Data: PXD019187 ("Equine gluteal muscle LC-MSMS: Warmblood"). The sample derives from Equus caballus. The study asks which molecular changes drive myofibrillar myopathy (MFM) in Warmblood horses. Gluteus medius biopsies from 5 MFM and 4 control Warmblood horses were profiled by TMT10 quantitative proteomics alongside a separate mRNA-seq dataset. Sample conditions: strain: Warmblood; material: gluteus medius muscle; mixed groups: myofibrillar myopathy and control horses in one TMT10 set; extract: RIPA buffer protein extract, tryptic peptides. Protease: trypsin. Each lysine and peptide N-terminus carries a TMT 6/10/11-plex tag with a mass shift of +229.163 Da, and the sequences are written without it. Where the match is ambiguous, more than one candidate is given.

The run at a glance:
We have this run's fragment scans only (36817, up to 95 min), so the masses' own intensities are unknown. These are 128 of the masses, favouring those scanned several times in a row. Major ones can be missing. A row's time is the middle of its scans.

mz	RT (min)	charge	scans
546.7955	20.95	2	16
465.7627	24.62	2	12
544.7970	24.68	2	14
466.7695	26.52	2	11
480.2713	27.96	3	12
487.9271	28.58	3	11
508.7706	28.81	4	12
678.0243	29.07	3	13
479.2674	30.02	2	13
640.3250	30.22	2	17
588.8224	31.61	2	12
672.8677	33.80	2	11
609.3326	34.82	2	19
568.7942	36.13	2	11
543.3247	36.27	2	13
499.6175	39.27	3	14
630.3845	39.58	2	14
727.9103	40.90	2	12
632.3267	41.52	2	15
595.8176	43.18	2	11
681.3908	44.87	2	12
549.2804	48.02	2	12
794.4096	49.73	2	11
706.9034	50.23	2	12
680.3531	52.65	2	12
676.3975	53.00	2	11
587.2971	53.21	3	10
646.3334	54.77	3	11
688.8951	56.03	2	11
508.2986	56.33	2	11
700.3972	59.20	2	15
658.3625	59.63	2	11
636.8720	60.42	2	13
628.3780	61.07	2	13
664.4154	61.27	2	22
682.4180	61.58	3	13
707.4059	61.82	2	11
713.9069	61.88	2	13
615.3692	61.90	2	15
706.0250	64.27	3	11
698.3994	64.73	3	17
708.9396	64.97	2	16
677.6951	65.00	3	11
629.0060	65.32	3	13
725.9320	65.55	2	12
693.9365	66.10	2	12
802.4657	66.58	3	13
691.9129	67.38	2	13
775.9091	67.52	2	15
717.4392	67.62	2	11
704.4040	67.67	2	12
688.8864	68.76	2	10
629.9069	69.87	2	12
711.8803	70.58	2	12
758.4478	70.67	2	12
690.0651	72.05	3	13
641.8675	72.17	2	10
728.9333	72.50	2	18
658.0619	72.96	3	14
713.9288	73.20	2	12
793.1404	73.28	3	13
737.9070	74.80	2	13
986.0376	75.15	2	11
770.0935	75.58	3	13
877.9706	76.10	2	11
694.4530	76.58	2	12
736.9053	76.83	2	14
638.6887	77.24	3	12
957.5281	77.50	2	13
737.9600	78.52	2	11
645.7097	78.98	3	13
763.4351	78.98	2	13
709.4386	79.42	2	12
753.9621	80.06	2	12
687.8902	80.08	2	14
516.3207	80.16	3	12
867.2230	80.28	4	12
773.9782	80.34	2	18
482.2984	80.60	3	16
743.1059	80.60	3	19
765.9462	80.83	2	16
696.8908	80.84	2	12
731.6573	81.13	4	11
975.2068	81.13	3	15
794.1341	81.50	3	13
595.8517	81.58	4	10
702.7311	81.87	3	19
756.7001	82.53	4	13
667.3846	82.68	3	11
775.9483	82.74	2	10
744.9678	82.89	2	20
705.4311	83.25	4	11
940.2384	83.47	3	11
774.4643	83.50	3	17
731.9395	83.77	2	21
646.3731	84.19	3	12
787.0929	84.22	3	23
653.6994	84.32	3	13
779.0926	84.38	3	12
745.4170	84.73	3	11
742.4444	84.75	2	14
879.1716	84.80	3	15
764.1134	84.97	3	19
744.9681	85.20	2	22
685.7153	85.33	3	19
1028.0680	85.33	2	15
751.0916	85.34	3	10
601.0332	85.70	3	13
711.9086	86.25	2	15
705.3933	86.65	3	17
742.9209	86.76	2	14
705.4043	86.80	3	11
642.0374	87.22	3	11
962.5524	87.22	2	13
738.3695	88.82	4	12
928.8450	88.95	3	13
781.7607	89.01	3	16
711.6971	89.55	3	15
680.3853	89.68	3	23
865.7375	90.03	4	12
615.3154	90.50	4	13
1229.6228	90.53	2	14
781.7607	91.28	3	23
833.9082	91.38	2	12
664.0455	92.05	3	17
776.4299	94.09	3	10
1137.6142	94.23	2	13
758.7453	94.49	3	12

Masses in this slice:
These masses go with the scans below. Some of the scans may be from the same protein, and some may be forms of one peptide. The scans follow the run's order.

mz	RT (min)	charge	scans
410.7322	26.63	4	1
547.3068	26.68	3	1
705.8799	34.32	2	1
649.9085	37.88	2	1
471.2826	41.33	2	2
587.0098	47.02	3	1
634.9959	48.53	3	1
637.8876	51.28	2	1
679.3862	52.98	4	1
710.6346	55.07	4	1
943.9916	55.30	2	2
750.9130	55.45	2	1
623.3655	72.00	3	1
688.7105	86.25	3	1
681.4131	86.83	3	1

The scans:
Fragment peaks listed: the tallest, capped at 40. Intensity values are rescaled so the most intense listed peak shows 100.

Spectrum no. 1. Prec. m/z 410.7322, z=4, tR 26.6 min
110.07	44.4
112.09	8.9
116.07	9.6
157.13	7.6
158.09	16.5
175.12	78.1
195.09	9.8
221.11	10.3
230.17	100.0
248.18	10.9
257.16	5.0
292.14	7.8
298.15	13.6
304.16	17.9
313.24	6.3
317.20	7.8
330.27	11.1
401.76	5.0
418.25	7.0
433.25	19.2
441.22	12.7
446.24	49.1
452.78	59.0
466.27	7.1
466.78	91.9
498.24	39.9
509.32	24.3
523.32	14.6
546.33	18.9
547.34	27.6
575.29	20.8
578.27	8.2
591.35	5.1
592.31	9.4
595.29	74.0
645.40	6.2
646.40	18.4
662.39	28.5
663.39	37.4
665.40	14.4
Identified fragments: {"y1 +R": 175.12, "y2 +E": 304.16, "y3 +H": 441.22, "y3++": 221.11, "y4 +G": 498.24, "y5 +P": 595.29, "y5++": 298.15, "b1 +S": 317.20, "b2 +E": 446.24, "b3 +E": 575.29, "b4++ +K": 466.78, "b5++ +L": 523.32, "y1-NH3": 158.09, "y5-NH3": 578.27, "b7-H2O++": 591.35, "a2": 418.25, "int. GH": 195.09, "int. PGH": 292.14, "immonium H": 110.07, "immonium R-NH3": 112.09, "cleaved tag": 230.17}
Sequence: SEEKLPGHER (confidence 99%)
Protein: Ankyrin-1 (ANK1, A0A3Q2H0W2)

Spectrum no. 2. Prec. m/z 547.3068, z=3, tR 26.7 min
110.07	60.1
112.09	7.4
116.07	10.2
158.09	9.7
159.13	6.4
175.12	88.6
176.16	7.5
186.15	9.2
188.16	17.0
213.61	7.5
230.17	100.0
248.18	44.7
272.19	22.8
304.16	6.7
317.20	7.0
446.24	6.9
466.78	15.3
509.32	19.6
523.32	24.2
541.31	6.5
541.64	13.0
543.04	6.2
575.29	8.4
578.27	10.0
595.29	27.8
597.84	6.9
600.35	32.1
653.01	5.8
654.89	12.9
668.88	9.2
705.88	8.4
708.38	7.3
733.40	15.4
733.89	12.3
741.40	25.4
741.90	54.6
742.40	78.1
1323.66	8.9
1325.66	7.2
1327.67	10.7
Same neutral mass as scan 1, in a different charge state and at about the same time. Recurring here: scan 1's b1, b2, b3, b4++, b5++, y1, y2 and y5.
Identified fragments: {"y1 +R": 175.12, "y2 +E": 304.16, "y5 +PGH": 595.29, "y6 +L": 708.38, "y8++ +EK": 597.84, "b1 +S": 317.20, "b2 +E": 446.24, "b3 +E": 575.29, "b4++ +K": 466.78, "b5++ +L": 523.32, "b7++ +PG": 600.35, "b8++ +H": 668.88, "y1-NH3": 158.09, "y5-NH3": 578.27, "p-H2O+++": 541.31, "p-NH3+++": 541.64, "immonium H": 110.07, "immonium R-NH3": 112.09, "cleaved tag": 230.17}
Sequence: SEEKLPGHER (confidence 99%)
Protein: Ankyrin-1 (ANK1, A0A3Q2H0W2)

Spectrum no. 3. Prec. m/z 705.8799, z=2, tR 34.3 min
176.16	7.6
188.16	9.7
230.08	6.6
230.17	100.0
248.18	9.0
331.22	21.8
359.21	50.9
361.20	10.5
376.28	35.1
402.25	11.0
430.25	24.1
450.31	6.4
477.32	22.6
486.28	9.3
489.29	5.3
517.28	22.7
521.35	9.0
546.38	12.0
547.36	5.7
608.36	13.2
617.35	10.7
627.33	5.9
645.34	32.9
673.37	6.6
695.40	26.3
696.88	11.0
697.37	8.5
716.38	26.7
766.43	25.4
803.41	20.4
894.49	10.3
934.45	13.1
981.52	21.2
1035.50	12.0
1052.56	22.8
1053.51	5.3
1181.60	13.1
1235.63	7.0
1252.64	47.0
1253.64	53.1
Identified fragments: {"y1 +K": 376.28, "y2 +T": 477.32, "y3 +M": 608.36, "y4 +S": 695.40, "y5 +A": 766.43, "y6 +Q": 894.49, "y7 +S": 981.52, "y8 +A": 1052.56, "b1 +E": 359.21, "b2 +A": 430.25, "b3 +S": 517.28, "b4 +Q": 645.34, "b5 +A": 716.38, "b6 +S": 803.41, "b7 +M": 934.45, "b8 +T": 1035.50, "b4-H2O": 627.33, "a1": 331.22, "a2": 402.25, "a3": 489.29, "a4": 617.35, "p-H2O++": 696.88, "p-NH3++": 697.37, "cleaved tag": 230.17}
Sequence: EASQASMTK (confidence 99%)
Protein: Ankyrin-1 (ANK1, A0A3Q2H0W2)

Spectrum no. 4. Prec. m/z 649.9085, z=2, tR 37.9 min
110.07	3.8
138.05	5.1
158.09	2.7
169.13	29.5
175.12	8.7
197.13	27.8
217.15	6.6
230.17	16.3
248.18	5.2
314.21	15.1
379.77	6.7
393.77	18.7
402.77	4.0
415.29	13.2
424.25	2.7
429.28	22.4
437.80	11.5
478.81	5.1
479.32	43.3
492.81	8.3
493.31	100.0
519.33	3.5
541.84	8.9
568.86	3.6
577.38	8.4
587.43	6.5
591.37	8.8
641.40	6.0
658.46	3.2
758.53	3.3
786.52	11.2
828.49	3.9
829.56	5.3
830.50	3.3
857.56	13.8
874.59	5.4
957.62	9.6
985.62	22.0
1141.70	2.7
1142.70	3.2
Identified fragments: {"y2 +VV": 217.15, "y3 +P": 314.21, "b1 +K": 587.43, "b2 +A": 658.46, "b3 +Q": 786.52, "b4 +A": 857.56, "b4++": 429.28, "b5 +Q": 985.62, "b5++": 493.31, "b6++ +P": 541.84, "b7++ +V": 591.37, "y4-H2O": 424.25, "a3": 758.53, "a4": 829.56, "a5": 957.62, "p-NH3++": 641.40, "int. PV-CO": 169.13, "int. PV": 197.13, "cleaved tag": 230.17}
Sequence: KAQAQPVV (confidence 99%)
Protein: ATP synthase subunit b (ATP5PB, A0A9L0TAR1)

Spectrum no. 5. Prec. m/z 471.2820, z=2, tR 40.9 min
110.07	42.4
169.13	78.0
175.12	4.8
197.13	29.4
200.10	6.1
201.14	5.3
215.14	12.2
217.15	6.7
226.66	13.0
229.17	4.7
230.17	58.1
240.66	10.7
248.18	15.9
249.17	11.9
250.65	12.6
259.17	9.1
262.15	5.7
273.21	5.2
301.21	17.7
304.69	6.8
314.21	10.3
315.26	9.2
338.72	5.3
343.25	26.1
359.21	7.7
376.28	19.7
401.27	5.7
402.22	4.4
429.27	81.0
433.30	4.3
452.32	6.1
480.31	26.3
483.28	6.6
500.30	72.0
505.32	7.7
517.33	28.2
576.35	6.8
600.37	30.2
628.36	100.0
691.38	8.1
Relative to scan 4, this peptide measures about 357.25 Da lighter. Recurring here: scan 4's y2 and y3. Moved by the same mass: that scan's b2 to 301.21 (b1 here), b3 to 429.27 (b2 here), b4 to 500.30 (b3 here), b5 to 628.36 (b4 here).
Identified fragments: {"y2 +VV": 217.15, "y3 +P": 314.21, "b1 +A": 301.21, "b2 +Q": 429.27, "b3 +A": 500.30, "b4 +Q": 628.36, "b3-NH3": 483.28, "a1": 273.21, "a2": 401.27, "a4": 600.37, "cleaved tag": 230.17}
Sequence: AQAQPVV (confidence 99%)
Protein: ATP synthase subunit b (ATP5PB, A0A9L0TAR1)

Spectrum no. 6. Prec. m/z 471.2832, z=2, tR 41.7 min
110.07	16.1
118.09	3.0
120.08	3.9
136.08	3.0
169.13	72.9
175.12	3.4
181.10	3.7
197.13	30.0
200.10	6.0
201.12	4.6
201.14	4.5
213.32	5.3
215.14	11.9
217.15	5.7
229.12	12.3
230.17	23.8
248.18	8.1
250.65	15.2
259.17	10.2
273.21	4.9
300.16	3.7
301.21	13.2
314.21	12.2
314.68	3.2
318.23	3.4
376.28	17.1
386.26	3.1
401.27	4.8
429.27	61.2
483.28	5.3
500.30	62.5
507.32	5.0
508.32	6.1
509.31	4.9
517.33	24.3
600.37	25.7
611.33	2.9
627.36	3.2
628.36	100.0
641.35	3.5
Same precursor as scan 5. Recurring here: scan 5's b1, b2, b3, b4, y2 and y3.
Identified fragments: {"y1 +V": 118.09, "y2 +V": 217.15, "y3 +P": 314.21, "b1 +A": 301.21, "b2 +Q": 429.27, "b3 +A": 500.30, "b4 +Q": 628.36, "b3-NH3": 483.28, "b4-NH3": 611.33, "a1": 273.21, "a2": 401.27, "a4": 600.37, "int. PV-CO": 169.13, "int. PV": 197.13, "int. QA": 200.10, "cleaved tag": 230.17}
Sequence: AQAQPVV (confidence 99%)
Protein: ATP synthase subunit b (ATP5PB, A0A9L0TAR1)

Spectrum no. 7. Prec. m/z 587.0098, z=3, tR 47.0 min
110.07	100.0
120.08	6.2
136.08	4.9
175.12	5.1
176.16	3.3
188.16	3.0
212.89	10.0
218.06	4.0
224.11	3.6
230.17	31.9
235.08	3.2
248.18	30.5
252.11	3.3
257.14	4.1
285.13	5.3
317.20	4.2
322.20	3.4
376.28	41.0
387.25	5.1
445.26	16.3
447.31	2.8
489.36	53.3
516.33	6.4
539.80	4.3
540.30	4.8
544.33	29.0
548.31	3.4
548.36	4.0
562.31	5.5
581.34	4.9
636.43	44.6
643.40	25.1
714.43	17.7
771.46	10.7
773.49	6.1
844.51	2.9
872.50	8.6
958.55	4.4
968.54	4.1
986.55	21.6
Identified fragments: {"y1 +K": 376.28, "y2 +I": 489.36, "y3 +F": 636.43, "y4 +H": 773.49, "y4++": 387.25, "b1 +S": 317.20, "b2 +Q": 445.26, "b3 +V": 544.33, "b4 +V": 643.40, "b5 +A": 714.43, "b6 +G": 771.46, "b7 +T": 872.50, "b8 +N": 986.55, "b9++ +H": 562.31, "b8-H2O": 968.54, "a3": 516.33, "a7": 844.51, "a8": 958.55, "p-NH3+++": 581.34, "int. NH-CO": 224.11, "int. NH": 252.11, "int. HF-CO": 257.14, "int. HF": 285.13, "immonium H": 110.07, "immonium F": 120.08, "cleaved tag": 230.17}
Sequence: SQVVAGTNHFIK (confidence 99%)
Protein: Cystatin domain-containing protein (A0A9L0TL07)

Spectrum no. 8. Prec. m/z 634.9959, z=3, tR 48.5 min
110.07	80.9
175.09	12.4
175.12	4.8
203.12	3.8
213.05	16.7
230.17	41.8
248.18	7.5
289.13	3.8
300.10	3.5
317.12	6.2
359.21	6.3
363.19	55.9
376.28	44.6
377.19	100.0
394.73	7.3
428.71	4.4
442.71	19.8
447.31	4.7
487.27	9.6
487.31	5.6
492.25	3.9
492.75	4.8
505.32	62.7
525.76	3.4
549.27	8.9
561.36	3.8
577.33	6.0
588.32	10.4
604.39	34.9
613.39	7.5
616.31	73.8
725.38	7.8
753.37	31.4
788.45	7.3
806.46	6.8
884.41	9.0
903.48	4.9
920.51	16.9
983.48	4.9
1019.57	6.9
Identified fragments: {"y1 +K": 376.28, "y2 +E": 505.32, "y3 +V": 604.39, "y4 +W[Oxidation]": 806.46, "y5 +N": 920.51, "y6 +V": 1019.57, "b1 +E": 359.21, "b2 +Q": 487.27, "b3 +E": 616.31, "b4 +H": 753.37, "b4++": 377.19, "b5 +M": 884.41, "b5++": 442.71, "b6 +V": 983.48, "b6++": 492.25, "b7++ +N": 549.27, "y2-H2O": 487.31, "y4-H2O": 788.45, "y4-H2O++": 394.73, "y5-NH3": 903.48, "a3": 588.32, "a4": 725.38, "int. NW[Oxidation]-CO": 289.13, "int. NW[Oxidation]": 317.12, "immonium H": 110.07, "cleaved tag": 230.17}
Sequence: EQEHMVNW[Oxidation]VEK (confidence 99%)
Protein: ATP synthase subunit b (ATP5PB, A0A9L0TAR1)

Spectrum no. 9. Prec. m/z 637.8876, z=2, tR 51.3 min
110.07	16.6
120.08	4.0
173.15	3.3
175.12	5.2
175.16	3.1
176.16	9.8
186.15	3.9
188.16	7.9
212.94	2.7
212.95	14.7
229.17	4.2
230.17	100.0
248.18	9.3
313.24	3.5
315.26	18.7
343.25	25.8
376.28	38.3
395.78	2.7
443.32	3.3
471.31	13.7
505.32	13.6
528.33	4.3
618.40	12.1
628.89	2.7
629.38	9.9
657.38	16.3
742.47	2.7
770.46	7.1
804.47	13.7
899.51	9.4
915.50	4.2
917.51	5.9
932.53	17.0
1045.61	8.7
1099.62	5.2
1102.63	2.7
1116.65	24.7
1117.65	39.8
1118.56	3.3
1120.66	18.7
Identified fragments: {"y1 +K": 376.28, "y2 +E": 505.32, "y3 +L": 618.40, "y5 +GE": 804.47, "y6 +Q": 932.53, "b1 +L": 343.25, "b2 +Q": 471.31, "b3 +G": 528.33, "b4 +E": 657.38, "b5 +L": 770.46, "b6 +E": 899.51, "y6-NH3": 915.50, "a1": 315.26, "a2": 443.32, "a5": 742.47, "p-H2O++": 628.89, "p-NH3++": 629.38, "cleaved tag": 230.17}
Sequence: LQGELEK (confidence 99%)
Protein: Sarcolemmal membrane-associated protein (SLMAP, F7BKX2)

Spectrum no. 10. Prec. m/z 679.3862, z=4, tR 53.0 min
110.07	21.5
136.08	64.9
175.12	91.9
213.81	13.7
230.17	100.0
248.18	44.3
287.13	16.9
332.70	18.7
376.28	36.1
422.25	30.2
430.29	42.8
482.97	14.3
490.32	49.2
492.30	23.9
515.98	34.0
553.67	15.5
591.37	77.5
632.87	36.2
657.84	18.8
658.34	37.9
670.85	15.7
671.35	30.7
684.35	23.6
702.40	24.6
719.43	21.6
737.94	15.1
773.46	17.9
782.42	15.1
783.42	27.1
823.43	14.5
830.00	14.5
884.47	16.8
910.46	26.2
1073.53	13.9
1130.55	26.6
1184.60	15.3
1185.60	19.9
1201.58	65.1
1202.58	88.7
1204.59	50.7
Identified fragments: {"y1 +K": 376.28, "y2 +N": 490.32, "y3 +T": 591.37, "y4 +Q": 719.43, "b2 +SL": 430.29, "b4++ +PH": 332.70, "b7++ +ENK": 632.87, "b7+++": 422.25, "b9++ +PL": 737.94, "b9+++": 492.30, "b10++ +A": 773.46, "b10+++": 515.98, "b11++ +L": 830.00, "b11+++": 553.67, "y4-NH3": 702.40, "immonium H": 110.07, "immonium Y": 136.08, "cleaved tag": 230.17}
Sequence: SLPHENKPLALSSYQTNK (confidence 99%)
Protein: Cystatin domain-containing protein (A0A9L0TL07)
Further peaks fit a co-eluting peptide: GYSFVTTAER (2+, m/z 680.35): y1 175.12, b4 684.35, b5 783.42, y7 823.43, b6 884.47, y8 910.46, y9 1073.53, b9 1185.60

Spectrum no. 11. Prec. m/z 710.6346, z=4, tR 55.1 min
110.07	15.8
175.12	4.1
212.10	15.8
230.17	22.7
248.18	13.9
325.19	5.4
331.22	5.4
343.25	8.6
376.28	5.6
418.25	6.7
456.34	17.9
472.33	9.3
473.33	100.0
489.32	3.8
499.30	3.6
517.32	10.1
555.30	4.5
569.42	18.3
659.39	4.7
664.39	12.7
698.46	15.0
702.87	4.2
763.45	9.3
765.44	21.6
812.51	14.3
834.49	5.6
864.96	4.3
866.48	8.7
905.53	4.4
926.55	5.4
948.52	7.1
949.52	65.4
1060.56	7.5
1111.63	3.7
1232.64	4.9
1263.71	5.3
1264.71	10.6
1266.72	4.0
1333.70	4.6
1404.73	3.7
Identified fragments: {"y1 +R": 175.12, "y5": 555.30, "y7 +PL": 765.44, "y8 +T": 866.48, "y10 +GH": 1060.56, "y12 +TA": 1232.64, "y13 +T": 1333.70, "y14 +A": 1404.73, "y14++": 702.87, "y17++ +PNL": 864.96, "b1 +L": 343.25, "b2 +L": 456.34, "b3 +L": 569.42, "b4 +E": 698.46, "b5 +N": 812.51, "b6 +N": 926.55, "b8 +AN": 1111.63, "int. PNL": 325.19, "immonium H": 110.07, "cleaved tag": 230.17}
Sequence: LLLENNANPNLATTAGHTPLHTAAR (confidence 99%)
Protein: Ankyrin-1 (ANK1, A0A3Q2H0W2)
Further peaks fit a co-eluting peptide: TSVFVADPK (2+, m/z 711.42): y1 376.28, b2 418.25, y2 473.33, b3 517.32, y4 659.39, b4 664.39, b5 763.45, b6 834.49, y6 905.53, b7 949.52

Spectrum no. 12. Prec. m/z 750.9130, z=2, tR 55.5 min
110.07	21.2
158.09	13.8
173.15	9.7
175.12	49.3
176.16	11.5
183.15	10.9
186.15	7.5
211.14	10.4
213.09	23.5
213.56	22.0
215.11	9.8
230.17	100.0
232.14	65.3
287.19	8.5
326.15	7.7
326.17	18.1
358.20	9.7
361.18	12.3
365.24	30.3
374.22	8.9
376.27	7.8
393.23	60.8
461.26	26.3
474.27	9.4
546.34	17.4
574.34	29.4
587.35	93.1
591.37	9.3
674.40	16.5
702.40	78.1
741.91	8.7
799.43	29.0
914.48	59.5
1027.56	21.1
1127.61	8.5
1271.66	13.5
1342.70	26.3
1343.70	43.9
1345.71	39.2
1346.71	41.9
Identified fragments: {"y1 +R": 175.12, "y2 +G": 232.14, "y3 +E": 361.18, "y4 +I": 474.27, "y5 +L": 587.35, "y10": 1127.61, "b1 +G": 287.19, "b2 +S": 374.22, "b3 +S": 461.26, "b4 +L": 574.34, "b5 +Q": 702.40, "b7 +PD": 914.48, "b8 +L": 1027.56, "y1-NH3": 158.09, "y2-NH3": 215.11, "a4": 546.34, "a5": 674.40, "p-H2O++": 741.91, "int. PD": 213.09, "int. PDL": 326.17, "cleaved tag": 230.17}
Sequence: GSSLQPDLIEGR (confidence 99%)
Protein: Ankyrin-1 (ANK1, A0A3Q2H0W2)

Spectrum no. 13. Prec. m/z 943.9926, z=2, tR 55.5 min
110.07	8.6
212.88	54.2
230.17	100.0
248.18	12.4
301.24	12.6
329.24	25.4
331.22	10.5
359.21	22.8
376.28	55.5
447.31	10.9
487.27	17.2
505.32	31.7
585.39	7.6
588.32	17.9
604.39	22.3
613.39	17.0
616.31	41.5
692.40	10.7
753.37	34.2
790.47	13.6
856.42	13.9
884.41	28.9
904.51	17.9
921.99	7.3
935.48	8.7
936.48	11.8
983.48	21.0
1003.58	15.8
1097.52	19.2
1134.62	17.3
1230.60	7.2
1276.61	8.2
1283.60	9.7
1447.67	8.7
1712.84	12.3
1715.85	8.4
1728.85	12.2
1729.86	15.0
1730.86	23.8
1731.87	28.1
Relative to scan 8, the neutral mass is about 16.00 Da lighter. Recurring here: scan 8's b2, b3, b4, b5, b6, y1, y2 and y3. Shifted by that mass: scan 8's y4 to 790.47, y5 to 904.51, y6 to 1003.58.
Identified fragments: {"y1 +K": 376.28, "y2 +E": 505.32, "y3 +V": 604.39, "y4 +W": 790.47, "y5 +N": 904.51, "y6 +V": 1003.58, "y7 +M": 1134.62, "b1 +E": 359.21, "b2 +Q": 487.27, "b3 +E": 616.31, "b4 +H": 753.37, "b5 +M": 884.41, "b6 +V": 983.48, "b7 +N": 1097.52, "b8 +W": 1283.60, "a1": 331.22, "a3": 588.32, "a5": 856.42, "p-NH3++": 935.48, "immonium H": 110.07, "cleaved tag": 230.17}
Sequence: EQEHMVNWVEK (confidence 99%)
Protein: ATP synthase subunit b (ATP5PB, A0A9L0TAR1)

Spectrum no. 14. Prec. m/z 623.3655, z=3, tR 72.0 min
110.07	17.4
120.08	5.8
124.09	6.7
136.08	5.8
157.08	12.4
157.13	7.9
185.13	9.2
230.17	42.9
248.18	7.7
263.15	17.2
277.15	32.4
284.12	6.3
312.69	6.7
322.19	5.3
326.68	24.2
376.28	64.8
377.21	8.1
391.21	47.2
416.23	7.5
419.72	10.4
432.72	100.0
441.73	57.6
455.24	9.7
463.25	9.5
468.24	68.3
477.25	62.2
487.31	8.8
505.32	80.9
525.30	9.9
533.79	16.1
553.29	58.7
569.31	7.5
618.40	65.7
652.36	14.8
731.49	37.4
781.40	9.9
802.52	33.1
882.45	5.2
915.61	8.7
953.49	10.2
Identified fragments: {"y1 +K": 376.28, "y2 +E": 505.32, "y3 +L": 618.40, "y4 +L": 731.49, "y5 +A": 802.52, "y6 +L": 915.61, "b2 +EG": 416.23, "b3 +H": 553.29, "b3++": 277.15, "b4 +V": 652.36, "b4++": 326.68, "b5 +E": 781.40, "b5++": 391.21, "b6 +T": 882.45, "b6++": 441.73, "b7 +A": 953.49, "b7++": 477.25, "b8++ +L": 533.79, "b9++ +A": 569.31, "y2-H2O": 487.31, "b6-H2O++": 432.72, "b7-H2O++": 468.24, "a3": 525.30, "int. AL-CO": 157.13, "int. AL": 185.13, "immonium H": 110.07, "cleaved tag": 230.17}
Sequence: EGHVETALALLEK (confidence 99%)
Protein: Ankyrin-1 (ANK1, A0A3Q2H0W2)

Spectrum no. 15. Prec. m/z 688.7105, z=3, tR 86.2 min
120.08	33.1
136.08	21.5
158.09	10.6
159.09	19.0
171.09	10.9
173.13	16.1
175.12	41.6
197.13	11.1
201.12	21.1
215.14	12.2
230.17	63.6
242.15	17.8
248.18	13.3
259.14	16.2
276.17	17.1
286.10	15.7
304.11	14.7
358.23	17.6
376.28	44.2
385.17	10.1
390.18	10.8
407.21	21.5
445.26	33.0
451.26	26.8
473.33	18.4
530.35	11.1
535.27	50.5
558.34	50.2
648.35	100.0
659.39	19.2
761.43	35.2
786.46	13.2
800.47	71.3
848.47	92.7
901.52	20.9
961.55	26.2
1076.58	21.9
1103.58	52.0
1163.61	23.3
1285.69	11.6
Identified fragments: {"y1 +R": 175.12, "y2 +T": 276.17, "y3 +M": 407.21, "y4 +Q": 535.27, "y5 +L": 648.35, "y6 +I": 761.43, "y7 +S": 848.47, "y8 +L": 961.55, "y9 +D": 1076.58, "y10 +S": 1163.61, "b1 +Q": 358.23, "b2 +S": 445.26, "b3 +L": 558.34, "b5 +EL": 800.47, "b6 +T": 901.52, "b8 +SD": 1103.58, "y1-NH3": 158.09, "y2-NH3": 259.14, "y3-NH3": 390.18, "b10-H2O": 1285.69, "a3": 530.35, "int. SL-CO": 173.13, "int. LT-H2O": 197.13, "int. SL": 201.12, "int. LT": 215.14, "int. LQ": 242.15, "int. TSD-H2O": 286.10, "int. TSD": 304.11, "cleaved tag": 230.17}
Sequence: QSLELTSDLSILQMTR (confidence 99%)
Protein: Sarcolemmal membrane-associated protein (SLMAP, F7BKX2)

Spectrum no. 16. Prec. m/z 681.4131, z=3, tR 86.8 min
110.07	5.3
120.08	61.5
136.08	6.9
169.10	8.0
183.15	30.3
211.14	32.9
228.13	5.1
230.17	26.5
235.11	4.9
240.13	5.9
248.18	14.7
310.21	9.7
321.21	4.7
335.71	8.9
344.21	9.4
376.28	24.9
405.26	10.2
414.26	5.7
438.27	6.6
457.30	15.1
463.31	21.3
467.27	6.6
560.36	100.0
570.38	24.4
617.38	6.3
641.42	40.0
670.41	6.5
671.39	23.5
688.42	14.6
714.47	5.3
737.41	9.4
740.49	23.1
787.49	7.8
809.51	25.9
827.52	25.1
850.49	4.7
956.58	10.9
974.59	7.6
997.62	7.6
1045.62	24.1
Identified fragments: {"y1 +K": 376.28, "y2 +S": 463.31, "y3 +P": 560.36, "y4 +Q": 688.42, "y5 +V": 787.49, "y7 +PL": 997.62, "b1 +N": 344.21, "b2 +I": 457.30, "b3 +L": 570.38, "b4 +A": 641.42, "b5 +V": 740.49, "b6 +S": 827.52, "b7 +F": 974.59, "b8 +A": 1045.62, "y4-H2O": 670.41, "y4-NH3": 671.39, "y4-H2O++": 335.71, "b6-H2O": 809.51, "b7-H2O": 956.58, "int. AP": 169.10, "int. PL-CO": 183.15, "int. PL": 211.14, "int. VQ": 228.13, "int. SF": 235.11, "int. PLV": 310.21, "int. PLVQ": 438.27, "immonium F": 120.08, "cleaved tag": 230.17}
Sequence: NILAVSFAPLVQPSK (confidence 99%)
Protein: Protein-L-isoaspartate O-methyltransferase domain-containing protein 1 (PCMTD1, A0A9L0S9Y4)

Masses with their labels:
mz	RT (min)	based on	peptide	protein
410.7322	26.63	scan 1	SEEKLPGHER	ANK1
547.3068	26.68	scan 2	SEEKLPGHER	ANK1
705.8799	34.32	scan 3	EASQASMTK	ANK1
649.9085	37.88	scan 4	KAQAQPVV	ATP5PB
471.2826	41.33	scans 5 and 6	AQAQPVV	ATP5PB
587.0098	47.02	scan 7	SQVVAGTNHFIK	Cystatin domain-containing protein (A0A9L0TL07)
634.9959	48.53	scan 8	EQEHMVNW[Oxidation]VEK	ATP5PB
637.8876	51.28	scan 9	LQGELEK	SLMAP
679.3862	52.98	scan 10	SLPHENKPLALSSYQTNK	Cystatin domain-containing protein (A0A9L0TL07)
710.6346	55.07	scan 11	LLLENNANPNLATTAGHTPLHTAAR	ANK1
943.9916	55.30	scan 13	EQEHMVNWVEK	ATP5PB
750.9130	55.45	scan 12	GSSLQPDLIEGR	ANK1
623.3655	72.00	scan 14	EGHVETALALLEK	ANK1
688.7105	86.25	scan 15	QSLELTSDLSILQMTR	SLMAP
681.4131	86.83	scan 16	NILAVSFAPLVQPSK	PCMTD1

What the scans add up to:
- Scans 1, 2, 3, 11, 12 and 14: 5 peptides of Ankyrin-1 (ANK1, A0A3Q2H0W2). These scans cover residues 521-567, 1687-1696 and 1894-1905 of its 1921 residues.
- Scans 4, 5, 6, 8 and 13: 3 peptides of ATP synthase subunit b (ATP5PB, A0A9L0TAR1). These scans cover residues 242-252 and 280-287 of its 287 residues.
- Scans 7 and 10: 2 peptides of Cystatin domain-containing protein (A0A9L0TL07). These scans cover residues 162-173 and 189-206 of its 215 residues.
- Scans 9 and 15: 2 peptides of Sarcolemmal membrane-associated protein (SLMAP, F7BKX2). These scans cover residues 655-661 and 700-715 of its 825 residues.